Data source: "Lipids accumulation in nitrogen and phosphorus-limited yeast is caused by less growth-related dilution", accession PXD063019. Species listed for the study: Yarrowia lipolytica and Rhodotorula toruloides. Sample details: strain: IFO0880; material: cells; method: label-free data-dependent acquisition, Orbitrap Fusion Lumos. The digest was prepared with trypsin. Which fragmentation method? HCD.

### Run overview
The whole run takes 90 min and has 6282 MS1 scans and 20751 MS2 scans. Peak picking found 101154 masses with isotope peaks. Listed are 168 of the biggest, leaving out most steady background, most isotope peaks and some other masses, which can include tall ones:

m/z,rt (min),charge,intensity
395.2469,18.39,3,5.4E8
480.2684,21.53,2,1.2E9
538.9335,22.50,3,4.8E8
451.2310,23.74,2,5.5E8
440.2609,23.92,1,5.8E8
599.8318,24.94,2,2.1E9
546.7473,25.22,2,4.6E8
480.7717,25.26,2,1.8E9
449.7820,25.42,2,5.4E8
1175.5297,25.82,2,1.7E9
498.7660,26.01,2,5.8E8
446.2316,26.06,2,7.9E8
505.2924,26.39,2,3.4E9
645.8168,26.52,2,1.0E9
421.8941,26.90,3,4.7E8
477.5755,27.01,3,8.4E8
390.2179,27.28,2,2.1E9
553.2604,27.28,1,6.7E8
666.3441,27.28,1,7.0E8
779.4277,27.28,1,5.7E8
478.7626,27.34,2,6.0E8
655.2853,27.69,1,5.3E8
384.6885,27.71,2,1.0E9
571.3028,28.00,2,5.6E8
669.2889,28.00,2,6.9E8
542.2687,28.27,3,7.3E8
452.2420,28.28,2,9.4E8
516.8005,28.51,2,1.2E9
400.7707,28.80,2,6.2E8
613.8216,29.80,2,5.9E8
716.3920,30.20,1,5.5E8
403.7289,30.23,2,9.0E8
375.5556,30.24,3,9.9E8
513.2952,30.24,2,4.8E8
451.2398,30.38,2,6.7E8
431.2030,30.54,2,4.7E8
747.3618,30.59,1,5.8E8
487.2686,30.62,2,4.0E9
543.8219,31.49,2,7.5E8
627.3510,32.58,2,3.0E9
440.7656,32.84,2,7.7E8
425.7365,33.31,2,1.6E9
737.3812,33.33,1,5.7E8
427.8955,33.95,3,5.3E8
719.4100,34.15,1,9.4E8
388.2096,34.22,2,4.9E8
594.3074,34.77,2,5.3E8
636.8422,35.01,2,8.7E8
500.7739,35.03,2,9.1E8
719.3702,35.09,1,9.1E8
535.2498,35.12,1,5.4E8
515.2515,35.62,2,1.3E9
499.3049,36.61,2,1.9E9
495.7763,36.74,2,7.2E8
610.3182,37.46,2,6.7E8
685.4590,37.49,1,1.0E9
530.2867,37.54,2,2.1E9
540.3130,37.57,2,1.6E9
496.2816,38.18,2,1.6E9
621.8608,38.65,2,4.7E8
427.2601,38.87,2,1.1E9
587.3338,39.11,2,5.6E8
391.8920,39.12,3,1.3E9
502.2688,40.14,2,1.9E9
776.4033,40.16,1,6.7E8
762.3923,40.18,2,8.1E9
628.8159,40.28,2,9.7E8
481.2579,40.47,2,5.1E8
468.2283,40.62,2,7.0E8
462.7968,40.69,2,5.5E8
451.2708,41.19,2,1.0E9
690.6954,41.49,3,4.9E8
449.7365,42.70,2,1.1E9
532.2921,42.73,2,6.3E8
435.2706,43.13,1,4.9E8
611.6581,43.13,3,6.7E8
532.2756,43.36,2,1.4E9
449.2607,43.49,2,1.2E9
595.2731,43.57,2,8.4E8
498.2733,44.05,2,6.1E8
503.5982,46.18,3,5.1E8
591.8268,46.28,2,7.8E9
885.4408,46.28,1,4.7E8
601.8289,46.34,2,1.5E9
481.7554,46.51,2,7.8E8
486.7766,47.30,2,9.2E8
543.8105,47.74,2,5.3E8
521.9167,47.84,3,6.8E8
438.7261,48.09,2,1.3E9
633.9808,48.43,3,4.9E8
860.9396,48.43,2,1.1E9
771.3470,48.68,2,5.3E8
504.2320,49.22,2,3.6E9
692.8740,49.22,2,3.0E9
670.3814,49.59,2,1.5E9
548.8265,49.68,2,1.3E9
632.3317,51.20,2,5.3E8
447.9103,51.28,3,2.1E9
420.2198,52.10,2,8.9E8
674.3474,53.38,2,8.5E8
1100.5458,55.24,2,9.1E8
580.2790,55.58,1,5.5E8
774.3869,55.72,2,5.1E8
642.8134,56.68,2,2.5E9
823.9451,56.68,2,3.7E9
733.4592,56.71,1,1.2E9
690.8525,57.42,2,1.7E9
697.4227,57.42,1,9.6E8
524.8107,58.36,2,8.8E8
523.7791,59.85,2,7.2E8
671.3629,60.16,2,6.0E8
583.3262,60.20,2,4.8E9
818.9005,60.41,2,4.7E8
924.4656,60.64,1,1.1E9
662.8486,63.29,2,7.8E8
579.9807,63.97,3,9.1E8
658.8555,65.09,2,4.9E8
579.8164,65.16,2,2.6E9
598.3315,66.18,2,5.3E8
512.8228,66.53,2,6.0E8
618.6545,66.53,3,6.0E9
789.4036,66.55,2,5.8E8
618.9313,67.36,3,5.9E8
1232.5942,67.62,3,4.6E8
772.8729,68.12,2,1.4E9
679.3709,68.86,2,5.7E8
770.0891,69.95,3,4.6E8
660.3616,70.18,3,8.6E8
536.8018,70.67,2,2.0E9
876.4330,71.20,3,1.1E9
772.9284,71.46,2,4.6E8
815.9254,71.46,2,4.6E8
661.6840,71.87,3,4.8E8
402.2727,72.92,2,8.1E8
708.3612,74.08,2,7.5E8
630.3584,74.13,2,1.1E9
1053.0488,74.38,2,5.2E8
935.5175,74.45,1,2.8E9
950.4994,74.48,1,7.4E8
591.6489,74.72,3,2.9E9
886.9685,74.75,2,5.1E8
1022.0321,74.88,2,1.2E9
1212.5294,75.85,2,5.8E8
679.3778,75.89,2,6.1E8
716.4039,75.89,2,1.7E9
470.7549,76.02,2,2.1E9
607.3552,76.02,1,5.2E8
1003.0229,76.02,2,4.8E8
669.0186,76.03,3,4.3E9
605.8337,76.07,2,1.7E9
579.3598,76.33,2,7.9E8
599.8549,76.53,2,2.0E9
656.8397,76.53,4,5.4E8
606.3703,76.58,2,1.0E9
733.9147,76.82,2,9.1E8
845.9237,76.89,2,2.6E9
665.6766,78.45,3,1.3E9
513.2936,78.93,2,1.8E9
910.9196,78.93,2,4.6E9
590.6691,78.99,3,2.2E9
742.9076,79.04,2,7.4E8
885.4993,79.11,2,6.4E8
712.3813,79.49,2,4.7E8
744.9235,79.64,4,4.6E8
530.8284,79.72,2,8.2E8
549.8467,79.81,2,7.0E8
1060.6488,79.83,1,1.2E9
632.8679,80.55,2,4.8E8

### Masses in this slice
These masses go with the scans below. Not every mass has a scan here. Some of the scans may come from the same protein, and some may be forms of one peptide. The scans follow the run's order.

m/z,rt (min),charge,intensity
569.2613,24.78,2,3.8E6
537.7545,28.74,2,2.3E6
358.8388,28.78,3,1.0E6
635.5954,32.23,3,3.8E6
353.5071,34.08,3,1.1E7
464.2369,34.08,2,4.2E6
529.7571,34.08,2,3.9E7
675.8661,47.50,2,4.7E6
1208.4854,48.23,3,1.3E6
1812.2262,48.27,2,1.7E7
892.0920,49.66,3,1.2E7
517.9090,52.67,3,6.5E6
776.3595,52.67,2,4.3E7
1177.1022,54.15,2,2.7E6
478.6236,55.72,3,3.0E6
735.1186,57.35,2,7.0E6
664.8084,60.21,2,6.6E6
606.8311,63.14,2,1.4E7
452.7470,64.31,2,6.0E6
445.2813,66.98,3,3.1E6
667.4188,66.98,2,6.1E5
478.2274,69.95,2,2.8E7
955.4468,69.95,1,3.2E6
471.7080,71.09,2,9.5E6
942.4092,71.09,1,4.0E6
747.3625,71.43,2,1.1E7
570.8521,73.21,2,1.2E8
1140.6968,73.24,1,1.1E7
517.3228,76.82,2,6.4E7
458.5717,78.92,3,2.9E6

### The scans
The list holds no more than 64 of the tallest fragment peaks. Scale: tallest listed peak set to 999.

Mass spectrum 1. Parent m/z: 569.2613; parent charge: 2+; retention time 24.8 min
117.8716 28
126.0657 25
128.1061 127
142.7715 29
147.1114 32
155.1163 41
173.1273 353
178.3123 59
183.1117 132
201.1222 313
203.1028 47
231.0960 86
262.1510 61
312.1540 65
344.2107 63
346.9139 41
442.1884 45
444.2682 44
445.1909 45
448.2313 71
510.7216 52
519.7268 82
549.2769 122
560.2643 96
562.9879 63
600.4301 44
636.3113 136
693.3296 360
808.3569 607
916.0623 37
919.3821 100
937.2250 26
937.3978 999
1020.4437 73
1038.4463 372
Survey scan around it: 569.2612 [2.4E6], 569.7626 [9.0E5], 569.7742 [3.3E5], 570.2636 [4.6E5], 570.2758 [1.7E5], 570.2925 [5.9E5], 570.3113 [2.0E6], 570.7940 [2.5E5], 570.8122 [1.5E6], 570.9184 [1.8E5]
Rank 1: VTEDGSTWSR
Reliability: 99%
From: Putative signal sequence binding protein (FGENESH: predicted gene_9.52, A0A0K3CK94)
Ion assignments: y8 (937.3978) | y7 (808.3569) | y9 (1038.4463) | y6 (693.3296) | a2 (173.1273) | b2 (201.1222) | y5 (636.3113) | b2-H2O (183.1117) | y4 (549.2769) | y8-H2O (919.3821) | internal TE (231.0960) | y9(2+) (519.7268) | y9-H2O (1020.4437) | y3 (448.2313) | b3-H2O (312.1540) | y2 (262.1510) | y9-H2O(2+) (510.7216) | internal TE-CO (203.1028) | b4 (445.1909)

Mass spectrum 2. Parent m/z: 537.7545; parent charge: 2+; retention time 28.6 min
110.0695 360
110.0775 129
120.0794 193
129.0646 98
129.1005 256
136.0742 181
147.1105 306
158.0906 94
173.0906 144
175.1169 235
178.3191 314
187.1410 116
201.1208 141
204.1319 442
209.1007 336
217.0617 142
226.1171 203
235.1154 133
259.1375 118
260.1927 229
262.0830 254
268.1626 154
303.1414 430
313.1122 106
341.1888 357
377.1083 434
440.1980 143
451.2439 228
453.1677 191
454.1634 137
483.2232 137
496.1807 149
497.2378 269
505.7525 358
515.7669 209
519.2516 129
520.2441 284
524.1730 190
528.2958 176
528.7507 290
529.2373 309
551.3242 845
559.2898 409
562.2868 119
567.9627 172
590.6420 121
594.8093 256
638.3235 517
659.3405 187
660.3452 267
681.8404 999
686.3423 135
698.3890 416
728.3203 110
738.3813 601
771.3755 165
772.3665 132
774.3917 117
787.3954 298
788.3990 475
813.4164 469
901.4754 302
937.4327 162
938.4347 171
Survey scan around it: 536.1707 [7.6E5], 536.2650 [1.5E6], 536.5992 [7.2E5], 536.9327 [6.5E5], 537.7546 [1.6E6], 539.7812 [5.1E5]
Rank 1: M[+15.9949]NDFPIHGK
Reliability: 99%
From: BY PROTMAP: gi|472584386|gb|EMS21980.1| mRNA binding post-transcriptional regulator (Csx1) [Rhodosporidium toruloides NP11] gi|647395277|emb|CDR36570.1| RHTO0S02e03928g1_1 [Rhodosporidium toruloides] (FGENESH: predicted gene_8.385, A0A0K3CG20)
Ion assignments: y5 (551.3242) | y7 (813.4164) | y2 (204.1319) | b3 (377.1083) | y6 (698.3890) | immonium H (110.0695) | prec-CH4SO(2+) (505.7525) | y3 (341.1888) | prec-NH3(2+) (529.2373) | y1 (147.1105) | y1-H2O (129.1005) | b2 (262.0830) | immonium F (120.0794) | b4 (524.1730) | a4 (496.1807) | b3-CH4SO (313.1122)

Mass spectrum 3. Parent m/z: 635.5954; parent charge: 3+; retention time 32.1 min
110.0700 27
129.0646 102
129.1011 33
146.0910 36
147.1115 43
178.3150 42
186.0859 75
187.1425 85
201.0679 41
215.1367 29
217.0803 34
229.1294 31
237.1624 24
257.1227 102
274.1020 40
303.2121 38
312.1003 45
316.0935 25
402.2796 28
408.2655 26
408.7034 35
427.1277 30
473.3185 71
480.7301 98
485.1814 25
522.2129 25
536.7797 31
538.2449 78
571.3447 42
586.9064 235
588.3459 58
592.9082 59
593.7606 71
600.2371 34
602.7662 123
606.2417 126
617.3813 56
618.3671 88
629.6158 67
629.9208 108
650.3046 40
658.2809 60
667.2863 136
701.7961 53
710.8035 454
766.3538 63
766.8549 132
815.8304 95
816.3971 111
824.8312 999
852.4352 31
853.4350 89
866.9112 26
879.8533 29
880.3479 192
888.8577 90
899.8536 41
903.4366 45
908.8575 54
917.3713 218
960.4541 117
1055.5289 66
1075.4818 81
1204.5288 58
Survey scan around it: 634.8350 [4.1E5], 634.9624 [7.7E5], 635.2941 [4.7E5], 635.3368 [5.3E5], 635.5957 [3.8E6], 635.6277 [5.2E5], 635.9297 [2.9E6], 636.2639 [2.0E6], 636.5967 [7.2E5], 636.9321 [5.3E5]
Rank 1: AGQC[+125.0477]SEEDGSC[+125.0477]DAVRK
Reliability: 99%
From: BY PROTMAP: gi|472586237|gb|EMS23765.1| glycosyltransferase family 90 protein [Rhodosporidium toruloides NP11] gi|647397677|emb|CDR40913.1| RHTO0S05e08724g1_1 [Rhodosporidium toruloides] (FGENESH: predicted gene_12.217, A0A0K3CSM7)
Ion assignments: y13(2+) (824.8312) | y12(2+) (710.8035) | y15(2+) (917.3713) | y14-NH3(2+) (880.3479) | y11(2+) (667.2863) | y10(2+) (602.7662) | y8 (960.4541) | y6 (816.3971) | prec-NH3(3+) (629.9208) | b3 (257.1227) | b2 (129.0646) | y8(2+) (480.7301) | y13-H2O(2+) (815.8304) | y14(2+) (888.8577) | y9 (1075.4818) | y9(2+) (538.2449) | internal GQ (186.0859) | y4 (473.3185) | y10-H2O(2+) (593.7606) | y11-H2O(2+) (658.2809) | y14(3+) (592.9082) | y10 (1204.5288) | y5 (588.3459) | y15-NH3(2+) (908.8575) | y12-H2O(2+) (701.7961) | y7 (903.4366) | y1 (147.1115) | y2 (303.2121) | y6(2+) (408.7034) | internal SE (217.0803) | y1-H2O (129.1011) | a3 (229.1294) | y3 (402.2796) | internal C[+125.0477]S (316.0935) | b4 (485.1814) | y4(2+) (237.1624)

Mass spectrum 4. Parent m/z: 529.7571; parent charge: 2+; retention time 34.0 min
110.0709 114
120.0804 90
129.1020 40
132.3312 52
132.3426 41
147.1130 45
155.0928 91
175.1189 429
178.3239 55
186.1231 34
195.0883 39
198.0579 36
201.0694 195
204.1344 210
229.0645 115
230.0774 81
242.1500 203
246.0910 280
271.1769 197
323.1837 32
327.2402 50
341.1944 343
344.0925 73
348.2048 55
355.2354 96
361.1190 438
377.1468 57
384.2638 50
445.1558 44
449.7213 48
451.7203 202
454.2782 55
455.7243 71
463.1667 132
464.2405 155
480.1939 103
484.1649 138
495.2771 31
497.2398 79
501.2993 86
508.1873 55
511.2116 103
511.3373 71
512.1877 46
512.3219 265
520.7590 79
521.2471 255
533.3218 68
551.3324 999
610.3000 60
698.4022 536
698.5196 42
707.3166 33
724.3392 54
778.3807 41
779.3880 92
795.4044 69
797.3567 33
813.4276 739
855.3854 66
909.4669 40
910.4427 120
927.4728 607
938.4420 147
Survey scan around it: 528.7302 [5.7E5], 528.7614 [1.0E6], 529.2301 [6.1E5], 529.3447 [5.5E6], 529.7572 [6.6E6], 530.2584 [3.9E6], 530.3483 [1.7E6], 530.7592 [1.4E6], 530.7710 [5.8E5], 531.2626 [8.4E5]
Against scan 2, the neutral mass is about 15.99 Da lighter. Shared peaks include scan 2's y1, y2, y3, y5, y6 and y7. Moved by the same mass: that scan's b2 to 246.0910, b3 to 361.1190, b4 to 508.1873.
Rank 1: MNDFPIHGK
Reliability: 99%
From: BY PROTMAP: gi|472584386|gb|EMS21980.1| mRNA binding post-transcriptional regulator (Csx1) [Rhodosporidium toruloides NP11] gi|647395277|emb|CDR36570.1| RHTO0S02e03928g1_1 [Rhodosporidium toruloides] (FGENESH: predicted gene_8.385, A0A0K3CG20)
Ion assignments: y5 (551.3324) | y7 (813.4276) | y8 (927.4728) | y6 (698.4022) | b3 (361.1190) | y3 (341.1944) | b2 (246.0910) | prec-NH3(2+) (521.2471) | y2 (204.1344) | y8(2+) (464.2405) | y8-NH3 (910.4427) | b2-NH3 (229.0645) | immonium H (110.0709) | a4 (480.1939) | immonium F (120.0804) | internal ND (230.0774) | prec-H2O(2+) (520.7590) | b3-NH3 (344.0925) | y8-NH3(2+) (455.7243) | b7 (855.3854) | internal NDF (377.1468) | y4 (454.2782) | b4 (508.1873) | internal PIH (348.2048) | y1 (147.1130) | y1-H2O (129.1020) | y8-H2O (909.4669) | internal HG (195.0883) | y2-H2O (186.1231) | y3-H2O (323.1837) | internal FPIH (495.2771)

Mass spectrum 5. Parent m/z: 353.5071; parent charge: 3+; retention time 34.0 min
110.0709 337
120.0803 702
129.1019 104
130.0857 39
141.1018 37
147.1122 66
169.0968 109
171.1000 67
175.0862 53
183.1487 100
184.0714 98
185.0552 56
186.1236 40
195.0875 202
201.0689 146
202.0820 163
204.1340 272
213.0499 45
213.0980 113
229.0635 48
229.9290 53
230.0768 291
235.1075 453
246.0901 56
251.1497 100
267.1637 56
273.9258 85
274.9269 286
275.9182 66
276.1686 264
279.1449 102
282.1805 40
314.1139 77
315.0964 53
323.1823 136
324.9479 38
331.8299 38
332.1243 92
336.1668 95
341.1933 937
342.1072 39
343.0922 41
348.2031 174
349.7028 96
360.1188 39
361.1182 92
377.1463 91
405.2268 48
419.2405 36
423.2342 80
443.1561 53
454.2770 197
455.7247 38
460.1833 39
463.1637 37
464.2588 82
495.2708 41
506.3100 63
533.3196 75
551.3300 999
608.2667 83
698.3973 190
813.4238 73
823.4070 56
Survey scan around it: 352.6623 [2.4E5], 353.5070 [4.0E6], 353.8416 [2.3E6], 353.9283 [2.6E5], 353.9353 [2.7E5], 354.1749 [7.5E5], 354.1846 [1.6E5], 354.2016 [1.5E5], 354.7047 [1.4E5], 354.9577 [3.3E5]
Same neutral mass as scan 4, in a different charge state and at about the same time. Shared peaks include scan 4's b3, y1, y2, y3, y4, y5, y6 and y7.
Rank 1: MNDFPIHGK
Reliability: 99%
From: BY PROTMAP: gi|472584386|gb|EMS21980.1| mRNA binding post-transcriptional regulator (Csx1) [Rhodosporidium toruloides NP11] gi|647395277|emb|CDR36570.1| RHTO0S02e03928g1_1 [Rhodosporidium toruloides] (FGENESH: predicted gene_8.385, A0A0K3CG20)
Ion assignments: y5 (551.3300) | y3 (341.1933) | immonium F (120.0803) | immonium H (110.0709) | internal ND (230.0768) | y2 (204.1340) | y5(2+) (276.1686) | internal HG (195.0875) | y4 (454.2770) | y6 (698.3973) | internal PIH (348.2031) | internal ND-CO (202.0820) | y3-H2O (323.1823) | y1-H2O (129.1019) | internal IH (251.1497) | y6(2+) (349.7028) | b3 (361.1182) | internal NDF (377.1463) | y7 (813.4238) | y3(2+) (171.1000) | y1 (147.1122) | b2 (246.0901) | b2-NH3 (229.0635) | internal PIHG (405.2268) | internal FPIH (495.2708) | y2-H2O (186.1236) | y1-NH3 (130.0857) | y8-NH3(2+) (455.7247)

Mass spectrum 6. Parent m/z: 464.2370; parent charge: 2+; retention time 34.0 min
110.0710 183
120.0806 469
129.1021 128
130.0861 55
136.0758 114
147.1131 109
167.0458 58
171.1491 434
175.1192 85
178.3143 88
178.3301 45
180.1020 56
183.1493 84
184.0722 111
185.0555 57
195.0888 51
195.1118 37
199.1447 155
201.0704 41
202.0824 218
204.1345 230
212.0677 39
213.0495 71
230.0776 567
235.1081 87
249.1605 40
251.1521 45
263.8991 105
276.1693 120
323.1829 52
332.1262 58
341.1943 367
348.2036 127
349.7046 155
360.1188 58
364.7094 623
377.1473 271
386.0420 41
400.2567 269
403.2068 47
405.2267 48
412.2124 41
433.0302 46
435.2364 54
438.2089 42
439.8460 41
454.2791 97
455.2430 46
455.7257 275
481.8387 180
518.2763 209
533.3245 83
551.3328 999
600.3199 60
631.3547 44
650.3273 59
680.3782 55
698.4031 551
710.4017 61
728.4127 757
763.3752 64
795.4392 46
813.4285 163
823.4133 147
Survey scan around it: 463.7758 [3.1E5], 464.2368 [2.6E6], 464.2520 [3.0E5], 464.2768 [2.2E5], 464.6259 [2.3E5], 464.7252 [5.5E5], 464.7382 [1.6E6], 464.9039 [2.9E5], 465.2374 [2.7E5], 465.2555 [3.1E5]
Relative to scan 5, the neutral mass is about 131.04 Da lighter. The two peak together, so the shorter may have broken off the longer in the ion source. The peaks in common include that scan's y2, y3, y4, y5, y5(2+), y6, y6(2+) and y7. Shifted by that mass: that scan's b3 to 230.0776 (b2 here).
Rank 1: NDFPIHGK
Reliability: 99%
From: BY PROTMAP: gi|472584386|gb|EMS21980.1| mRNA binding post-transcriptional regulator (Csx1) [Rhodosporidium toruloides NP11] gi|647395277|emb|CDR36570.1| RHTO0S02e03928g1_1 [Rhodosporidium toruloides] (FGENESH: predicted gene_8.385, A0A0K3CG20)
Ion assignments: y5 (551.3328) | b2 (230.0776) | y6 (698.4031) | immonium F (120.0806) | y3 (341.1943) | prec-NH3(2+) (455.7257) | b3 (377.1473) | y2 (204.1345) | a2 (202.0824) | immonium H (110.0710) | y7 (813.4285) | y6(2+) (349.7046) | y1-H2O (129.1021) | internal PIH (348.2036) | y5(2+) (276.1693) | y1 (147.1131) | y4 (454.2791) | b2-NH3 (213.0495) | b3-NH3 (360.1188) | y1-NH3 (130.0861) | y3-H2O (323.1829) | internal HG (195.0888) | internal PIHG (405.2267) | internal IH (251.1521) | b2-H2O (212.0677)

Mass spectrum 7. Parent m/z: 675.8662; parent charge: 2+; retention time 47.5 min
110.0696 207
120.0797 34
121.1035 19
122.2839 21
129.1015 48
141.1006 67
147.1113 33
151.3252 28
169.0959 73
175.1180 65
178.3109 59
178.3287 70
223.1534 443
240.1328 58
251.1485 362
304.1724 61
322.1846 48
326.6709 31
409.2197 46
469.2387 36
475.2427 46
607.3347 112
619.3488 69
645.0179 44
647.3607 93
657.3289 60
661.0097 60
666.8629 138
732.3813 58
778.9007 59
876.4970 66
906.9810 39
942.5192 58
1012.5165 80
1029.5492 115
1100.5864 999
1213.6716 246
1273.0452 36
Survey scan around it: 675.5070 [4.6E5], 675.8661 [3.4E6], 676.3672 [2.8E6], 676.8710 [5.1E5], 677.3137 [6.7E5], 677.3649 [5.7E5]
Rank 1: HIAH[+15.9949]TVGPIFSR
Reliability: 90%
From: RHTO0S15e04962g1_1 (RHTO0S_15e04962g, A0A061BLT7)
Ion assignments: y10 (1100.5864) | a2 (223.1534) | b2 (251.1485) | y11 (1213.6716) | immonium H (110.0696) | prec-H2O(2+) (666.8629) | y9 (1029.5492) | y11(2+) (607.3347) | y9-NH3 (1012.5165) | y5 (619.3488) | y8 (876.4970) | y1 (175.1180) | b3-H2O (304.1724) | b7 (732.3813) | b9 (942.5192) | b3 (322.1846) | b4 (475.2427) | y3 (409.2197) | immonium F (120.0797)

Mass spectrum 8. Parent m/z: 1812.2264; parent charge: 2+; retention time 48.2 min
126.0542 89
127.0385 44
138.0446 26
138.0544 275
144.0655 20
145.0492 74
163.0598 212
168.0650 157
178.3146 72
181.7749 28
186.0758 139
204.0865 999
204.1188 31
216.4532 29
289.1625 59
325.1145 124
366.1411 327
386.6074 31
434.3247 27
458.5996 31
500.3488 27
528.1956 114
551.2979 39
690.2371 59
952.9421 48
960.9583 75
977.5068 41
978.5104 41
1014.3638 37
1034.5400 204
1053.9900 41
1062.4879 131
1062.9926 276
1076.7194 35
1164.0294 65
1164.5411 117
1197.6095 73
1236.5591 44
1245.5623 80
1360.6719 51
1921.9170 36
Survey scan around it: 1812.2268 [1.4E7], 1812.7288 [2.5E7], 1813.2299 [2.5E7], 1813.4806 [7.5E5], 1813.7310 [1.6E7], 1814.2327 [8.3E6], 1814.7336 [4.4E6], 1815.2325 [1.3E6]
Rank 1: SNSN[+1702.5813]GTYYGPSLEYVNR
Reliability: 90%
From: Putative signal sequence binding protein (FGENESH: predicted gene_9.52, A0A0K3CK94)
Ion assignments: ox HexNAc (204.0865) | ox HexHexNAc (366.1411) | Y1(2+) iso1 (1062.9926) | ox HexNAc fragment (138.0544) | y9 (1034.5400) | ox HexNAc-2H2O (168.0650) | ox HexNAc-H2O (186.0758) | Y1(2+) (1062.4879) | Y2(2+) iso1 (1164.5411) | ox Hex2HexNAc (528.1956) | Y0(2+) (960.9583) | y10 (1197.6095) | Y2(2+) (1164.0294) | y2 (289.1625) | y11 (1360.6719) | y8 iso1 (978.5104) | y8 (977.5068) | y4 (551.2979) | ox HexNAc fragment (144.0655)

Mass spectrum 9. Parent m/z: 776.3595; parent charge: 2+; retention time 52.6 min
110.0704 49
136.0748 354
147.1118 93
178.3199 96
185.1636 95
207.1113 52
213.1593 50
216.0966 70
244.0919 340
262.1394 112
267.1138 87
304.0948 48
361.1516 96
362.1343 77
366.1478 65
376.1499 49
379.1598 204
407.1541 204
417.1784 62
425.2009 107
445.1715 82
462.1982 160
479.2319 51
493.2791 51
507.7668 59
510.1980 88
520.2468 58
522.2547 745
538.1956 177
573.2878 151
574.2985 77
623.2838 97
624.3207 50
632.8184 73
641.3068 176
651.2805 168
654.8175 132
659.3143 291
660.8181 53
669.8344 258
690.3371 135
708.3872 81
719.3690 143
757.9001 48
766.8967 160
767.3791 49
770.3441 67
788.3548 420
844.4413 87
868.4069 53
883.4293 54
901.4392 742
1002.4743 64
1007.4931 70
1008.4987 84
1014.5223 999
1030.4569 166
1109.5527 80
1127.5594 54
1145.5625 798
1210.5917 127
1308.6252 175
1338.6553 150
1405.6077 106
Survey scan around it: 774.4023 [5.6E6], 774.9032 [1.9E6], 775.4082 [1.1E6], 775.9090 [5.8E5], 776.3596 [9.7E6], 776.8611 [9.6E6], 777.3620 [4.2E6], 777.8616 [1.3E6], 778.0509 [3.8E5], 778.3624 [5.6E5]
Rank 1: GDAYMLIEHPYDK
Reliability: 99%
From: Putative signal sequence binding protein (FGENESH: predicted gene_9.52, A0A0K3CK94)
Ion assignments: y8 (1014.5223) | y9 (1145.5625) | y4 (522.2547) | y7 (901.4392) | y6 (788.3548) | immonium Y (136.0748) | b3 (244.0919) | y5 (659.3143) | b4 (407.1541) | a4 (379.1598) | b5 (538.1956) | y5-H2O (641.3068) | y10 (1308.6252) | b6 (651.2805) | b9 (1030.4569) | y9(2+) (573.2878) | y11(2+) (690.3371) | y10(2+) (654.8175) | y2 (262.1394) | y3 (425.2009) | b12 (1405.6077) | a6 (623.2838) | y1 (147.1118) | a5 (510.1980) | a3 (216.0966) | y6-H2O (770.3441) | internal AYM (366.1478) | a9 (1002.4743) | y8(2+) (507.7668) | y9-H2O (1127.5594) | y7-H2O (883.4293) | internal AYML (479.2319) | internal LIEH (493.2791) | immonium H (110.0704) | internal PYD (376.1499)

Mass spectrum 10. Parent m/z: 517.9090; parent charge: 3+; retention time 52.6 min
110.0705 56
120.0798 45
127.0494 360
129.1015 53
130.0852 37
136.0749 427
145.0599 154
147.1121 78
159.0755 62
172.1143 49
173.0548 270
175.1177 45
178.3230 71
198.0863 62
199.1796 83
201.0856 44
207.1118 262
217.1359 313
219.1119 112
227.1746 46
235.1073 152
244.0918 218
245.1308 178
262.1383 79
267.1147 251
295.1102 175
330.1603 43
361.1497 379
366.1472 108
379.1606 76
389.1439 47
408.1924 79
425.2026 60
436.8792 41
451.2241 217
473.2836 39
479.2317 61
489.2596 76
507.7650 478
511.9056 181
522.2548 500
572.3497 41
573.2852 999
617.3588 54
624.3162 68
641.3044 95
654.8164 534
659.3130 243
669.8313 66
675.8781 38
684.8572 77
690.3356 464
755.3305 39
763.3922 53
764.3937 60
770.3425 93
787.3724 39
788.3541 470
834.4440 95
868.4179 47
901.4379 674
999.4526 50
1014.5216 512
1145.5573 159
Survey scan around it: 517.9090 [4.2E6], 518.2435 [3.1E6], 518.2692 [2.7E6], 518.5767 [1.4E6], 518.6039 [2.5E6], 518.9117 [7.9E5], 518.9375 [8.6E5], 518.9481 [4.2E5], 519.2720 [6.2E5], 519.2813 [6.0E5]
Same neutral mass as scan 9, at another charge and at about the same time. Shared peaks include scan 9's y6, y7, y8, y8(2+), y9, y9(2+), y10(2+) and y11(2+).
Rank 1: GDAYMLIEHPYDK
Reliability: 99%
From: Putative signal sequence binding protein (FGENESH: predicted gene_9.52, A0A0K3CK94)
Ion assignments: y9(2+) (573.2852) | y7 (901.4379) | y10(2+) (654.8164) | y8 (1014.5216) | y4 (522.2548) | y8(2+) (507.7650) | y6 (788.3541) | y11(2+) (690.3356) | immonium Y (136.0749) | internal ML-CO (217.1359) | b2 (173.0548) | internal AY-CO (207.1118) | internal YM-CO (267.1147) | y5 (659.3130) | b3 (244.0918) | y7(2+) (451.2241) | prec-H2O(3+) (511.9056) | internal ML (245.1308) | internal YM (295.1102) | y9 (1145.5573) | a2 (145.0599) | internal AY (235.1073) | internal AYM (366.1472) | y5-H2O (641.3044) | y6-H2O (770.3425) | internal LI-CO (199.1796) | y2 (262.1383) | internal YML (408.1924) | y1 (147.1121) | internal AYML (479.2317) | y3 (425.2026) | immonium H (110.0705) | y1-H2O (129.1015) | b4-H2O (389.1439) | internal LI (227.1746) | y5(2+) (330.1603) | y10(3+) (436.8792) | y1-NH3 (130.0852)

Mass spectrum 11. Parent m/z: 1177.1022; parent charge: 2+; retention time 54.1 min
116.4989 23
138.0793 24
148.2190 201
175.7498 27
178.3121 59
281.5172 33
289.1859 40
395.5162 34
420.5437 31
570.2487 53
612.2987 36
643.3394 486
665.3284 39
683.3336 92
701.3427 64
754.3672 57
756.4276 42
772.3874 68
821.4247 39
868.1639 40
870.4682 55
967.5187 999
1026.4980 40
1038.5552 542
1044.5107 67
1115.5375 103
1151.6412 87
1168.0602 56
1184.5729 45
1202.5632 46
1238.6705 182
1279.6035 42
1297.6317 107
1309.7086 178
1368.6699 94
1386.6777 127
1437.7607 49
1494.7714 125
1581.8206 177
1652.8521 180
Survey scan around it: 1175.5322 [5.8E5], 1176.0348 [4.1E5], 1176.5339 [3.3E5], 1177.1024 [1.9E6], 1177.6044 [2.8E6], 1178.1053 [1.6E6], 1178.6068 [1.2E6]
Rank 1: AAEATGSLASGQASIAPGGLPQEAAK
Reliability: 99%
From: Uncharacterized protein (FGENESH: predicted gene_5.152, A0A0K3CHQ5)
Ion assignments: y10 (967.5187) | y11 (1038.5552) | y6 (643.3394) | y13 (1238.6705) | y18 (1652.8521) | y14 (1309.7086) | y17 (1581.8206) | b16 (1386.6777) | y16 (1494.7714) | b15-H2O (1297.6317) | b13 (1115.5375) | b16-H2O (1368.6699) | b8-H2O (683.3336) | y12 (1151.6412) | b9 (772.3874) | b8 (701.3427) | b9-H2O (754.3672) | y9 (870.4682) | b7-H2O (570.2487) | y15 (1437.7607) | b14 (1202.5632) | y7 (756.4276) | y3 (289.1859) | b12-H2O (1026.4980)

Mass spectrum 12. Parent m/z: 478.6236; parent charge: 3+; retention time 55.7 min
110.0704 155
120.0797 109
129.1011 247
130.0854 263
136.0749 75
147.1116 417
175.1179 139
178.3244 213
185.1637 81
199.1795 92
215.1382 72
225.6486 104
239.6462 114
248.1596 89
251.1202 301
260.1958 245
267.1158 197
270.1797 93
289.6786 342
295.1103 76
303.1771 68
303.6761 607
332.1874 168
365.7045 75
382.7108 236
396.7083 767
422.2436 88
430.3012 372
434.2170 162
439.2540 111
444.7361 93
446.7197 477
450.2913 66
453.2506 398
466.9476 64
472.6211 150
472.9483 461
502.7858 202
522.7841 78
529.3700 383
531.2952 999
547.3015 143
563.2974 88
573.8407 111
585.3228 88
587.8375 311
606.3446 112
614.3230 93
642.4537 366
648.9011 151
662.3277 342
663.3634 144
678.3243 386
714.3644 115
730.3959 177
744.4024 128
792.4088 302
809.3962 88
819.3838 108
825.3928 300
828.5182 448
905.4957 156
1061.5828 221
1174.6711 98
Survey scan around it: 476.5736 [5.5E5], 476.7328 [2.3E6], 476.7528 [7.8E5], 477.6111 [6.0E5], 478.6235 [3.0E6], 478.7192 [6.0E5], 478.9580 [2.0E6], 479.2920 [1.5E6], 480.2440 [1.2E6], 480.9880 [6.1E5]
Rank 1: HRALQGELVGLLK
Reliability: 99%
From: F-actin-capping protein subunit beta (FGENESH: predicted gene_10.7, A0A0K3CI44)
Ion assignments: b10(2+) (531.2952) | b7(2+) (396.7083) | b5(2+) (303.6761) | prec-NH3(3+) (472.9483) | y8 (828.5182) | y1 (147.1116) | b8(2+) (453.2506) | y5 (529.3700) | y4 (430.3012) | y6 (642.4537) | b11(2+) (587.8375) | b7 (792.4088) | y1-NH3 (130.0854) | y1-H2O (129.1011) | y2 (260.1958) | b10 (1061.5828) | b9(2+) (502.7858) | b6(2+) (332.1874) | b8 (905.4957) | immonium H (110.0704) | y12(2+) (648.9011) | prec-H2O(3+) (472.6211) | b6 (663.3634) | b4(2+) (239.6462) | b5 (606.3446) | b11 (1174.6711) | internal LVG (270.1797) | b8-NH3(2+) (444.7361) | b10-NH3(2+) (522.7841)

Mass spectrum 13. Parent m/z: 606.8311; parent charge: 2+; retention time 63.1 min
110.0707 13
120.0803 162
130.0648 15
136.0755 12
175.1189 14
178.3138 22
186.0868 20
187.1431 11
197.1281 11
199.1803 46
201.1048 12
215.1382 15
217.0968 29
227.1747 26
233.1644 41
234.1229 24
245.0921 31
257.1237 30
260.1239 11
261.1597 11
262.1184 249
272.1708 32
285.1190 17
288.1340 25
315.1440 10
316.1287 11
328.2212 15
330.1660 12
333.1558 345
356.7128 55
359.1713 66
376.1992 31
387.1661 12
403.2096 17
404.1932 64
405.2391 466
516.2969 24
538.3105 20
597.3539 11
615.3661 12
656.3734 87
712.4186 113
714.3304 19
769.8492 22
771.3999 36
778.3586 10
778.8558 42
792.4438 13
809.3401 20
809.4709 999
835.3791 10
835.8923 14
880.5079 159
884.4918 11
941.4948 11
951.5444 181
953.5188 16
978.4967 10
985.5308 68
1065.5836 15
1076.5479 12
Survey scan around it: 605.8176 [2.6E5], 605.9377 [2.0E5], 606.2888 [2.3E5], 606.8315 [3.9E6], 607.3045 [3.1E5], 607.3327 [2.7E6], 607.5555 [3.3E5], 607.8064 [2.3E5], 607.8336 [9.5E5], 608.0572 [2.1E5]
Rank 1: FNAAPPVLMPR
Reliability: 99%
From: BY PROTMAP: gi|472584386|gb|EMS21980.1| mRNA binding post-transcriptional regulator (Csx1) [Rhodosporidium toruloides NP11] gi|647395277|emb|CDR36570.1| RHTO0S02e03928g1_1 [Rhodosporidium toruloides] (FGENESH: predicted gene_8.385, A0A0K3CG20)
Ion assignments: y7 (809.4709) | y7(2+) (405.2391) | b3 (333.1558) | b2 (262.1184) | y9 (951.5444) | immonium F (120.0803) | y8 (880.5079) | y6 (712.4186) | b4 (404.1932) | y6(2+) (356.7128) | y2 (272.1708) | b2-NH3 (245.0921) | a4 (376.1992) | internal NAA (257.1237) | a2 (234.1229) | y4 (516.2969) | internal NA (186.0868) | y3 (403.2096) | y10 (1065.5836) | y1 (175.1189) | b8-H2O (792.4438) | b4-NH3 (387.1661) | y5 (615.3661) | internal PV (197.1281) | b9 (941.4948) | b3-NH3 (316.1287) | b3-H2O (315.1440)

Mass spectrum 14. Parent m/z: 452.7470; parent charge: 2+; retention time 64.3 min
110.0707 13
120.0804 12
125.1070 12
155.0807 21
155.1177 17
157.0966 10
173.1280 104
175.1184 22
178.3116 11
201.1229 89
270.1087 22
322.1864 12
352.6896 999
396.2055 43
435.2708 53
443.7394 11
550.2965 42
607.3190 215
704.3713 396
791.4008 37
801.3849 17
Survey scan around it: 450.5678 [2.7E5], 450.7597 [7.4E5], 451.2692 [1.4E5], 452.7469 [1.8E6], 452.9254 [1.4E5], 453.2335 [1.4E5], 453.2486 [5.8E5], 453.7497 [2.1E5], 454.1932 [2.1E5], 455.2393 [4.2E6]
Rank 1: LSPGDLFR
Reliability: 99%
From: Vacuolar assembling/sorting protein VPS16 (FGENESH: predicted gene_3.246, A0A0K3C891)
Ion assignments: y6(2+) (352.6896) | y6 (704.3713) | y5 (607.3190) | a2 (173.1280) | b2 (201.1229) | y3 (435.2708) | y7(2+) (396.2055) | y4 (550.2965) | y7 (791.4008) | internal PGD (270.1087) | y1 (175.1184) | internal PG (155.0807) | y2 (322.1864) | immonium F (120.0804) | prec-H2O(2+) (443.7394)

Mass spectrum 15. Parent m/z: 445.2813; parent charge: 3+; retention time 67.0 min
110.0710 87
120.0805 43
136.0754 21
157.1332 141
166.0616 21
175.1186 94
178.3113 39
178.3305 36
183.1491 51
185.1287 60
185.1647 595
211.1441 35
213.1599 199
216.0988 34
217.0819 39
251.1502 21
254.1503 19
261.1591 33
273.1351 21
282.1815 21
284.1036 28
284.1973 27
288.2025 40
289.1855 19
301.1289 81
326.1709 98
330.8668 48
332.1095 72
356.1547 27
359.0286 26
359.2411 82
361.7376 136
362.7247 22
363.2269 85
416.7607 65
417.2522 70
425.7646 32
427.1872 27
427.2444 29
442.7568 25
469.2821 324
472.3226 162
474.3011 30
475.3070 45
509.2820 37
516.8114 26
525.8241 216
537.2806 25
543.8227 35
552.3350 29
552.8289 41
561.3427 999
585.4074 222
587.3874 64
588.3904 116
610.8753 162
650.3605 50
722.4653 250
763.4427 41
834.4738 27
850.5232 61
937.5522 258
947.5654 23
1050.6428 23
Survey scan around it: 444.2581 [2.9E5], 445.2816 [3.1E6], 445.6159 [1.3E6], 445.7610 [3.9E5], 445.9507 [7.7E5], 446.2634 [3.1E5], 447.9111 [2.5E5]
Rank 1: LVALSQHLLALR
Reliability: 99%
From: Vacuolar assembling/sorting protein VPS16 (FGENESH: predicted gene_3.246, A0A0K3C891)
Ion assignments: y10(2+) (561.3427) | a2 (185.1647) | y8(2+) (469.2821) | y8 (937.5522) | y6 (722.4653) | y5 (585.4074) | y9(2+) (525.8241) | b2 (213.1599) | y4 (472.3226) | y11(2+) (610.8753) | internal AL-CO (157.1332) | y6(2+) (361.7376) | y1 (175.1186) | immonium H (110.0710) | y3 (359.2411) | y7-NH3(2+) (417.2522) | y7 (850.5232) | internal AL (185.1287) | y10-NH3(2+) (552.8289) | y2 (288.2025) | internal SQ (216.0988) | y7(2+) (425.7646) | y10-H2O(2+) (552.3350) | b3 (284.1973) | y9-H2O(2+) (516.8114) | y9 (1050.6428) | internal HL (251.1502)

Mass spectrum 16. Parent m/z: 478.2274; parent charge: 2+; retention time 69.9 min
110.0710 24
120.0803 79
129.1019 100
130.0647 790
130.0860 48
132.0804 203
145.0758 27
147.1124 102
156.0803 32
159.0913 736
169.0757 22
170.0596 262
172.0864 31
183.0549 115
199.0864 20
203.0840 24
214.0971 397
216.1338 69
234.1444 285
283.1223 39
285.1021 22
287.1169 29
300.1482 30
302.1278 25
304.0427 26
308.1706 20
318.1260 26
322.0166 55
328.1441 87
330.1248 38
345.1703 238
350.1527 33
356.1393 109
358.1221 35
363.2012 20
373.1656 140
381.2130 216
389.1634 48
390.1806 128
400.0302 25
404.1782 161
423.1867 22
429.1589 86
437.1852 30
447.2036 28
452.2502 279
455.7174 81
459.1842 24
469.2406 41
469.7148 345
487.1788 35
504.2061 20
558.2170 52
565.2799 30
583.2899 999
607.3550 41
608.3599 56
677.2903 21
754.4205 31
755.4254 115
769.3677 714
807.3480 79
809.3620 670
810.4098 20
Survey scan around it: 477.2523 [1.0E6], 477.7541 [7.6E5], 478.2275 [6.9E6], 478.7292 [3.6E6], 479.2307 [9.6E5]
Rank 1: WWMAFSK
Reliability: 99%
From: Actin-related protein 2/3 complex subunit 3 (AAT19DRAFT_11754, A0A2S9ZWG9)
Ion assignments: y5 (583.2899) | immonium W (159.0913) | y6 (769.3677) | prec-NH3(2+) (469.7148) | y2 (234.1444) | y4 (452.2502) | a2 (345.1703) | y3 (381.2130) | b2 (373.1656) | y1 (147.1124) | y1-H2O (129.1019) | immonium F (120.0803) | y2-H2O (216.1338) | internal WMA (389.1634) | y1-NH3 (130.0860) | internal MAF (350.1527) | y5-H2O (565.2799) | internal MAFS (437.1852) | internal WM (318.1260) | internal MA (203.0840) | y3-H2O (363.2012) | b3 (504.2061)

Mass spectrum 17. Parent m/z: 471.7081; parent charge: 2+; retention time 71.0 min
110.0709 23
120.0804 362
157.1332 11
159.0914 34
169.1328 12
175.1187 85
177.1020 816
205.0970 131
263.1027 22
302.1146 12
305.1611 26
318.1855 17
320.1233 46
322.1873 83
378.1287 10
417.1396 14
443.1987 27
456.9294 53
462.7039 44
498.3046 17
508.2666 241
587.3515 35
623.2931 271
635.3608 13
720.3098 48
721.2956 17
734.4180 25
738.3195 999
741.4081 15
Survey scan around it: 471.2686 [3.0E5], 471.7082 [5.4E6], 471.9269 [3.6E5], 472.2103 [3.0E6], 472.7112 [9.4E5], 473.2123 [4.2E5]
Rank 1: GFDDWFR
Reliability: 99%
From: BY PROTMAP: gi|472586237|gb|EMS23765.1| glycosyltransferase family 90 protein [Rhodosporidium toruloides NP11] gi|647397677|emb|CDR40913.1| RHTO0S05e08724g1_1 [Rhodosporidium toruloides] (FGENESH: predicted gene_12.217, A0A0K3CSM7)
Ion assignments: y5 (738.3195) | a2 (177.1020) | immonium F (120.0804) | y4 (623.2931) | y3 (508.2666) | b2 (205.0970) | y1 (175.1187) | y2 (322.1873) | y5-H2O (720.3098) | b3 (320.1233) | prec-H2O(2+) (462.7039) | immonium W (159.0914) | y6(2+) (443.1987) | y2-NH3 (305.1611) | internal FD (263.1027) | y5-NH3 (721.2956) | b4-H2O (417.1396) | b3-H2O (302.1146) | internal FDD (378.1287)

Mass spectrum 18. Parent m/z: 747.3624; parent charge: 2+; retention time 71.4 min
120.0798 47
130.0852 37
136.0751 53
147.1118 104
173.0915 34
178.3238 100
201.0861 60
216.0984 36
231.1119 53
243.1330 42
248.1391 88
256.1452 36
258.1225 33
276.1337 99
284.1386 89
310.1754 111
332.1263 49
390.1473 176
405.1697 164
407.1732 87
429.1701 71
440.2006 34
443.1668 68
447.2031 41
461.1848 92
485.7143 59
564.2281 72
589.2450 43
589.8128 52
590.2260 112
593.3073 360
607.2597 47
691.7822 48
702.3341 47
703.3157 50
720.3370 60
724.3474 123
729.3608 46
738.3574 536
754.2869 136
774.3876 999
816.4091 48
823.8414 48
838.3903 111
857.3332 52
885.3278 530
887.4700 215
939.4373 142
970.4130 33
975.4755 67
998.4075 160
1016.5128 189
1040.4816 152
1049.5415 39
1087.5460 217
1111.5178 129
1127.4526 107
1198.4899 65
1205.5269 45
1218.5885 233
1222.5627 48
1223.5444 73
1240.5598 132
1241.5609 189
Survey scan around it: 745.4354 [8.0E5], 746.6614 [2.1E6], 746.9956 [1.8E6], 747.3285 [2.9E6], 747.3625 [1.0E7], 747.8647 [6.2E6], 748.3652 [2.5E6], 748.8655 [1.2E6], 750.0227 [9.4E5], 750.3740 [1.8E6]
Rank 1: QFMAELPSGPFNR
Reliability: 90%
From: Putative kinesin K39 (FGENESH: predicted gene_2.24, A0A0K3C5M6)
Ion assignments: y7 (774.3876) | prec-H2O(2+) (738.3574) | y11 (1218.5885) | y10 (1087.5460) | y8 (887.4700) | y9 (1016.5128) | b3-NH3 (390.1473) | b10-H2O (1040.4816) | b5-NH3 (590.2260) | b2 (276.1337) | b4-NH3 (461.1848) | a2 (248.1391) | b3 (407.1732) | b6 (720.3370) | internal AE (201.0861) | b6-NH3 (703.3157) | internal MAE (332.1263) | immonium F (120.0798) | b5-H2O (589.2450) | internal EL (243.1330) | internal AE-CO (173.0915) | b2-H2O (258.1225)

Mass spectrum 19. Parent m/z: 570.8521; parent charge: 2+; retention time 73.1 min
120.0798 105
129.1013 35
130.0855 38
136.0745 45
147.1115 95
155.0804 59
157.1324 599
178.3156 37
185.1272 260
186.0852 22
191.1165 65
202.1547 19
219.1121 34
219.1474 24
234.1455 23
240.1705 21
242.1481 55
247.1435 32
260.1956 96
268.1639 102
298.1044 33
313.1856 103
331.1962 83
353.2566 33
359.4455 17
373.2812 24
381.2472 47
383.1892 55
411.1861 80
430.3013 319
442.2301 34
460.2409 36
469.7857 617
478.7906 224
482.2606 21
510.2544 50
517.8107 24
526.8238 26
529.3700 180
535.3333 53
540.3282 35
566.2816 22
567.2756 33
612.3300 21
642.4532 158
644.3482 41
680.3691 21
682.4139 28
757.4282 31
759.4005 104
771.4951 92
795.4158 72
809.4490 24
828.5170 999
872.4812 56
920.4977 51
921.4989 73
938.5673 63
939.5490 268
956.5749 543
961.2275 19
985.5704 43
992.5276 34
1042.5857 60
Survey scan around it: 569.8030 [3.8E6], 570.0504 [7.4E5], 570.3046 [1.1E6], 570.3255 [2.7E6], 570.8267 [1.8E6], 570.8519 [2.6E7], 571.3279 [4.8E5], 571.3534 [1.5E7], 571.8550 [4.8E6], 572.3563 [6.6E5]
Compared with scan 12, this peptide measures about 293.16 Da lighter. Shared peaks include scan 12's y1, y2, y4, y5, y6 and y8. Moved by the same mass: scan 12's b5 to 313.1856 (b3 here), b8 to 612.3300 (b6 here).
Rank 1: ALQGELVGLLK
Reliability: 99%
From: F-actin-capping protein subunit beta (FGENESH: predicted gene_10.7, A0A0K3CI44)
Ion assignments: y8 (828.5170) | y9-H2O(2+) (469.7857) | a2 (157.1324) | y9 (956.5749) | y4 (430.3013) | y9-NH3 (939.5490) | b2 (185.1272) | y9(2+) (478.7906) | y5 (529.3700) | y6 (642.4532) | b3 (313.1856) | y2 (260.1956) | y1 (147.1115) | y7 (771.4951) | y9-H2O (938.5673) | internal LQ (242.1481) | y10(2+) (535.3333) | y1-NH3 (130.0855) | y1-H2O (129.1013) | y10-NH3(2+) (526.8238) | y3 (373.2812) | internal QG (186.0852) | b6 (612.3300)

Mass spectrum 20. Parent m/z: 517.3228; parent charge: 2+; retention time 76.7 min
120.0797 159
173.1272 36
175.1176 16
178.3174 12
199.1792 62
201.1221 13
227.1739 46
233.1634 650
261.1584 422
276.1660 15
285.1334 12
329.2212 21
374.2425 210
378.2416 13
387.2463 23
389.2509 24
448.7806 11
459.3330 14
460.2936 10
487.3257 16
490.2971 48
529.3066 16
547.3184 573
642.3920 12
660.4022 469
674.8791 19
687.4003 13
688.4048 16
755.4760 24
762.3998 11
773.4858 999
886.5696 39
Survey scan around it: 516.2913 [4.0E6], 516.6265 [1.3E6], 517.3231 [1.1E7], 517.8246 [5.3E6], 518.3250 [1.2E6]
Rank 1: FILLGTLTR
Reliability: 99%
From: Putative signal sequence binding protein (FGENESH: predicted gene_9.52, A0A0K3CK94)
Ion assignments: y7 (773.4858) | a2 (233.1634) | y5 (547.3184) | y6 (660.4022) | b2 (261.1584) | b3 (374.2425) | immonium F (120.0797) | internal IL-CO (199.1792) | y4 (490.2971) | internal IL (227.1739) | y8 (886.5696) | y7-H2O (755.4760) | y3 (389.2509) | y7(2+) (387.2463) | y5-H2O (529.3066) | b4 (487.3257) | y1 (175.1176) | y2 (276.1660) | a4 (459.3330) | y7-H2O(2+) (378.2416) | y6-H2O (642.3920)

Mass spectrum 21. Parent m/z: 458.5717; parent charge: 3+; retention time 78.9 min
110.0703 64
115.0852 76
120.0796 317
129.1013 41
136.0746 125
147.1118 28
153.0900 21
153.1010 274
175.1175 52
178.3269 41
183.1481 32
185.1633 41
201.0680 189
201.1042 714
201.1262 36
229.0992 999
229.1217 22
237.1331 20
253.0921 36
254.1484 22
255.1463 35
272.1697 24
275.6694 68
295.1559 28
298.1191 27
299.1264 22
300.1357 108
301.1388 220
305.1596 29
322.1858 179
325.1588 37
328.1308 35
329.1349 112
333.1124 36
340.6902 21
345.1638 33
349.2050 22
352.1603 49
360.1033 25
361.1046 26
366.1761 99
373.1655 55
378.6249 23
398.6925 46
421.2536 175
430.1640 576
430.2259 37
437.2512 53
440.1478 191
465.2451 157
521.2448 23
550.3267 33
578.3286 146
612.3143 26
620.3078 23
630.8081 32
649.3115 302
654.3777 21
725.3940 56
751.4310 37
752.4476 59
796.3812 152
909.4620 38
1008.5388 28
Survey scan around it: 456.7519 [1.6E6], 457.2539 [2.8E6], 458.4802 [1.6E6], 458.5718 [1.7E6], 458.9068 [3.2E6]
Rank 1: IDHVIFC[+125.0477]VFR
Reliability: 99%
From: RHTO0S15e04962g1_1 (RHTO0S_15e04962g, A0A061BLT7)
Ion assignments: immonium F (120.0796) | y4 (649.3115) | y2 (322.1858) | y3 (421.2536) | b4 (465.2451) | y5 (796.3812) | b5 (578.3286) | b3 (366.1761) | immonium H (110.0703) | b6 (725.3940) | a4 (437.2512) | y1 (175.1175) | internal DHV (352.1603) | y5(2+) (398.6925) | y6 (909.4620) | y4(2+) (325.1588) | a2 (201.1262) | y9(2+) (630.8081) | y2-NH3 (305.1596) | y7 (1008.5388)

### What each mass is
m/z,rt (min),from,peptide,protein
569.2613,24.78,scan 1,VTEDGSTWSR,Putative signal sequence binding protein (A0A0K3CK94)
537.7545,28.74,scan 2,M[+15.9949]NDFPIHGK,BY PROTMAP: gi|472584386|gb|EMS21980.1| mRNA binding post-transcriptional regulator (Csx1) [Rhodosporidium toruloides NP11] gi|647395277|emb|CDR36570.1| RHTO0S02e03928g1_1 [Rhodosporidium toruloides] (A0A0K3CG20)
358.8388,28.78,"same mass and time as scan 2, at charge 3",M[+15.9949]NDFPIHGK,BY PROTMAP: gi|472584386|gb|EMS21980.1| mRNA binding post-transcriptional regulator (Csx1) [Rhodosporidium toruloides NP11] gi|647395277|emb|CDR36570.1| RHTO0S02e03928g1_1 [Rhodosporidium toruloides] (A0A0K3CG20)
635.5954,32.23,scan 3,AGQC[+125.0477]SEEDGSC[+125.0477]DAVRK,BY PROTMAP: gi|472586237|gb|EMS23765.1| glycosyltransferase family 90 protein [Rhodosporidium toruloides NP11] gi|647397677|emb|CDR40913.1| RHTO0S05e08724g1_1 [Rhodosporidium toruloides] (A0A0K3CSM7)
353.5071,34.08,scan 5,MNDFPIHGK,BY PROTMAP: gi|472584386|gb|EMS21980.1| mRNA binding post-transcriptional regulator (Csx1) [Rhodosporidium toruloides NP11] gi|647395277|emb|CDR36570.1| RHTO0S02e03928g1_1 [Rhodosporidium toruloides] (A0A0K3CG20)
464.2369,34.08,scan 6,NDFPIHGK,BY PROTMAP: gi|472584386|gb|EMS21980.1| mRNA binding post-transcriptional regulator (Csx1) [Rhodosporidium toruloides NP11] gi|647395277|emb|CDR36570.1| RHTO0S02e03928g1_1 [Rhodosporidium toruloides] (A0A0K3CG20)
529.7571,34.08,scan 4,MNDFPIHGK,BY PROTMAP: gi|472584386|gb|EMS21980.1| mRNA binding post-transcriptional regulator (Csx1) [Rhodosporidium toruloides NP11] gi|647395277|emb|CDR36570.1| RHTO0S02e03928g1_1 [Rhodosporidium toruloides] (A0A0K3CG20)
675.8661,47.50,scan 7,HIAH[+15.9949]TVGPIFSR,RHTO0S15e04962g1_1 (A0A061BLT7)
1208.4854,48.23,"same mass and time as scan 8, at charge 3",SNSN[+1702.5813]GTYYGPSLEYVNR,Putative signal sequence binding protein (A0A0K3CK94)
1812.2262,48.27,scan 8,SNSN[+1702.5813]GTYYGPSLEYVNR,Putative signal sequence binding protein (A0A0K3CK94)
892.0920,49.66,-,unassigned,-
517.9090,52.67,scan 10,GDAYMLIEHPYDK,Putative signal sequence binding protein (A0A0K3CK94)
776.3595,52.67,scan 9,GDAYMLIEHPYDK,Putative signal sequence binding protein (A0A0K3CK94)
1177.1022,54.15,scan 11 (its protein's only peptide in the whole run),AAEATGSLASGQASIAPGGLPQEAAK,Uncharacterized protein (A0A0K3CHQ5) (rests on one peptide)
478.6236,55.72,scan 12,HRALQGELVGLLK,F-actin-capping protein subunit beta (A0A0K3CI44)
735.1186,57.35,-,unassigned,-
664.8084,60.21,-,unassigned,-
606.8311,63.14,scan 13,FNAAPPVLMPR,BY PROTMAP: gi|472584386|gb|EMS21980.1| mRNA binding post-transcriptional regulator (Csx1) [Rhodosporidium toruloides NP11] gi|647395277|emb|CDR36570.1| RHTO0S02e03928g1_1 [Rhodosporidium toruloides] (A0A0K3CG20)
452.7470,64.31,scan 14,LSPGDLFR,Vacuolar assembling/sorting protein VPS16 (A0A0K3C891)
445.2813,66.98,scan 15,LVALSQHLLALR,Vacuolar assembling/sorting protein VPS16 (A0A0K3C891)
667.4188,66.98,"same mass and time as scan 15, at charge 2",LVALSQHLLALR,Vacuolar assembling/sorting protein VPS16 (A0A0K3C891)
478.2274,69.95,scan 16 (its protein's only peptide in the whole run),WWMAFSK,Actin-related protein 2/3 complex subunit 3 (A0A2S9ZWG9) (rests on one peptide)
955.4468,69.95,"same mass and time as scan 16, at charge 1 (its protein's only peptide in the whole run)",WWMAFSK,Actin-related protein 2/3 complex subunit 3 (A0A2S9ZWG9) (rests on one peptide)
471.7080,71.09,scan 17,GFDDWFR,BY PROTMAP: gi|472586237|gb|EMS23765.1| glycosyltransferase family 90 protein [Rhodosporidium toruloides NP11] gi|647397677|emb|CDR40913.1| RHTO0S05e08724g1_1 [Rhodosporidium toruloides] (A0A0K3CSM7)
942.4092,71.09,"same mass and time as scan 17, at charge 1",GFDDWFR,BY PROTMAP: gi|472586237|gb|EMS23765.1| glycosyltransferase family 90 protein [Rhodosporidium toruloides NP11] gi|647397677|emb|CDR40913.1| RHTO0S05e08724g1_1 [Rhodosporidium toruloides] (A0A0K3CSM7)
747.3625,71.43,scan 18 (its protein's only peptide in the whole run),QFMAELPSGPFNR,Putative kinesin K39 (A0A0K3C5M6) (rests on one peptide)
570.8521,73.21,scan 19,ALQGELVGLLK,F-actin-capping protein subunit beta (A0A0K3CI44)
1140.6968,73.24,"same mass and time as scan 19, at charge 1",ALQGELVGLLK,F-actin-capping protein subunit beta (A0A0K3CI44)
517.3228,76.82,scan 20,FILLGTLTR,Putative signal sequence binding protein (A0A0K3CK94)
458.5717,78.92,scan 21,IDHVIFC[+125.0477]VFR,RHTO0S15e04962g1_1 (A0A061BLT7)

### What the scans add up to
- Scans 1, 8, 9, 10 and 20: 4 peptides of Putative signal sequence binding protein (FGENESH: predicted gene_9.52, A0A0K3CK94). These scans cover residues 90-102, 317-326, 577-585 and 1030-1046 of its 1506 residues.
- Scans 2, 4, 5, 6 and 13: 3 peptides of BY PROTMAP: gi|472584386|gb|EMS21980.1| mRNA binding post-transcriptional regulator (Csx1) [Rhodosporidium toruloides NP11] gi|647395277|emb|CDR36570.1| RHTO0S02e03928g1_1 [Rhodosporidium toruloides] (FGENESH: predicted gene_8.385, A0A0K3CG20). These scans cover residues 375-385 and 698-706 of its 1074 residues.
- Scans 3 and 17: 2 peptides of BY PROTMAP: gi|472586237|gb|EMS23765.1| glycosyltransferase family 90 protein [Rhodosporidium toruloides NP11] gi|647397677|emb|CDR40913.1| RHTO0S05e08724g1_1 [Rhodosporidium toruloides] (FGENESH: predicted gene_12.217, A0A0K3CSM7). These scans cover residues 285-291 and 602-617 of its 758 residues.
- Scans 7 and 21: 2 peptides of RHTO0S15e04962g1_1 (RHTO0S_15e04962g, A0A061BLT7). These scans cover residues 182-193 and 259-268 of its 327 residues.
- Scans 12 and 19: 2 peptides of F-actin-capping protein subunit beta (FGENESH: predicted gene_10.7, A0A0K3CI44). These scans cover residues 272-284 of its 290 residues.
- Scans 14 and 15: 2 peptides of Vacuolar assembling/sorting protein VPS16 (FGENESH: predicted gene_3.246, A0A0K3C891). These scans cover residues 512-523 and 677-684 of its 956 residues.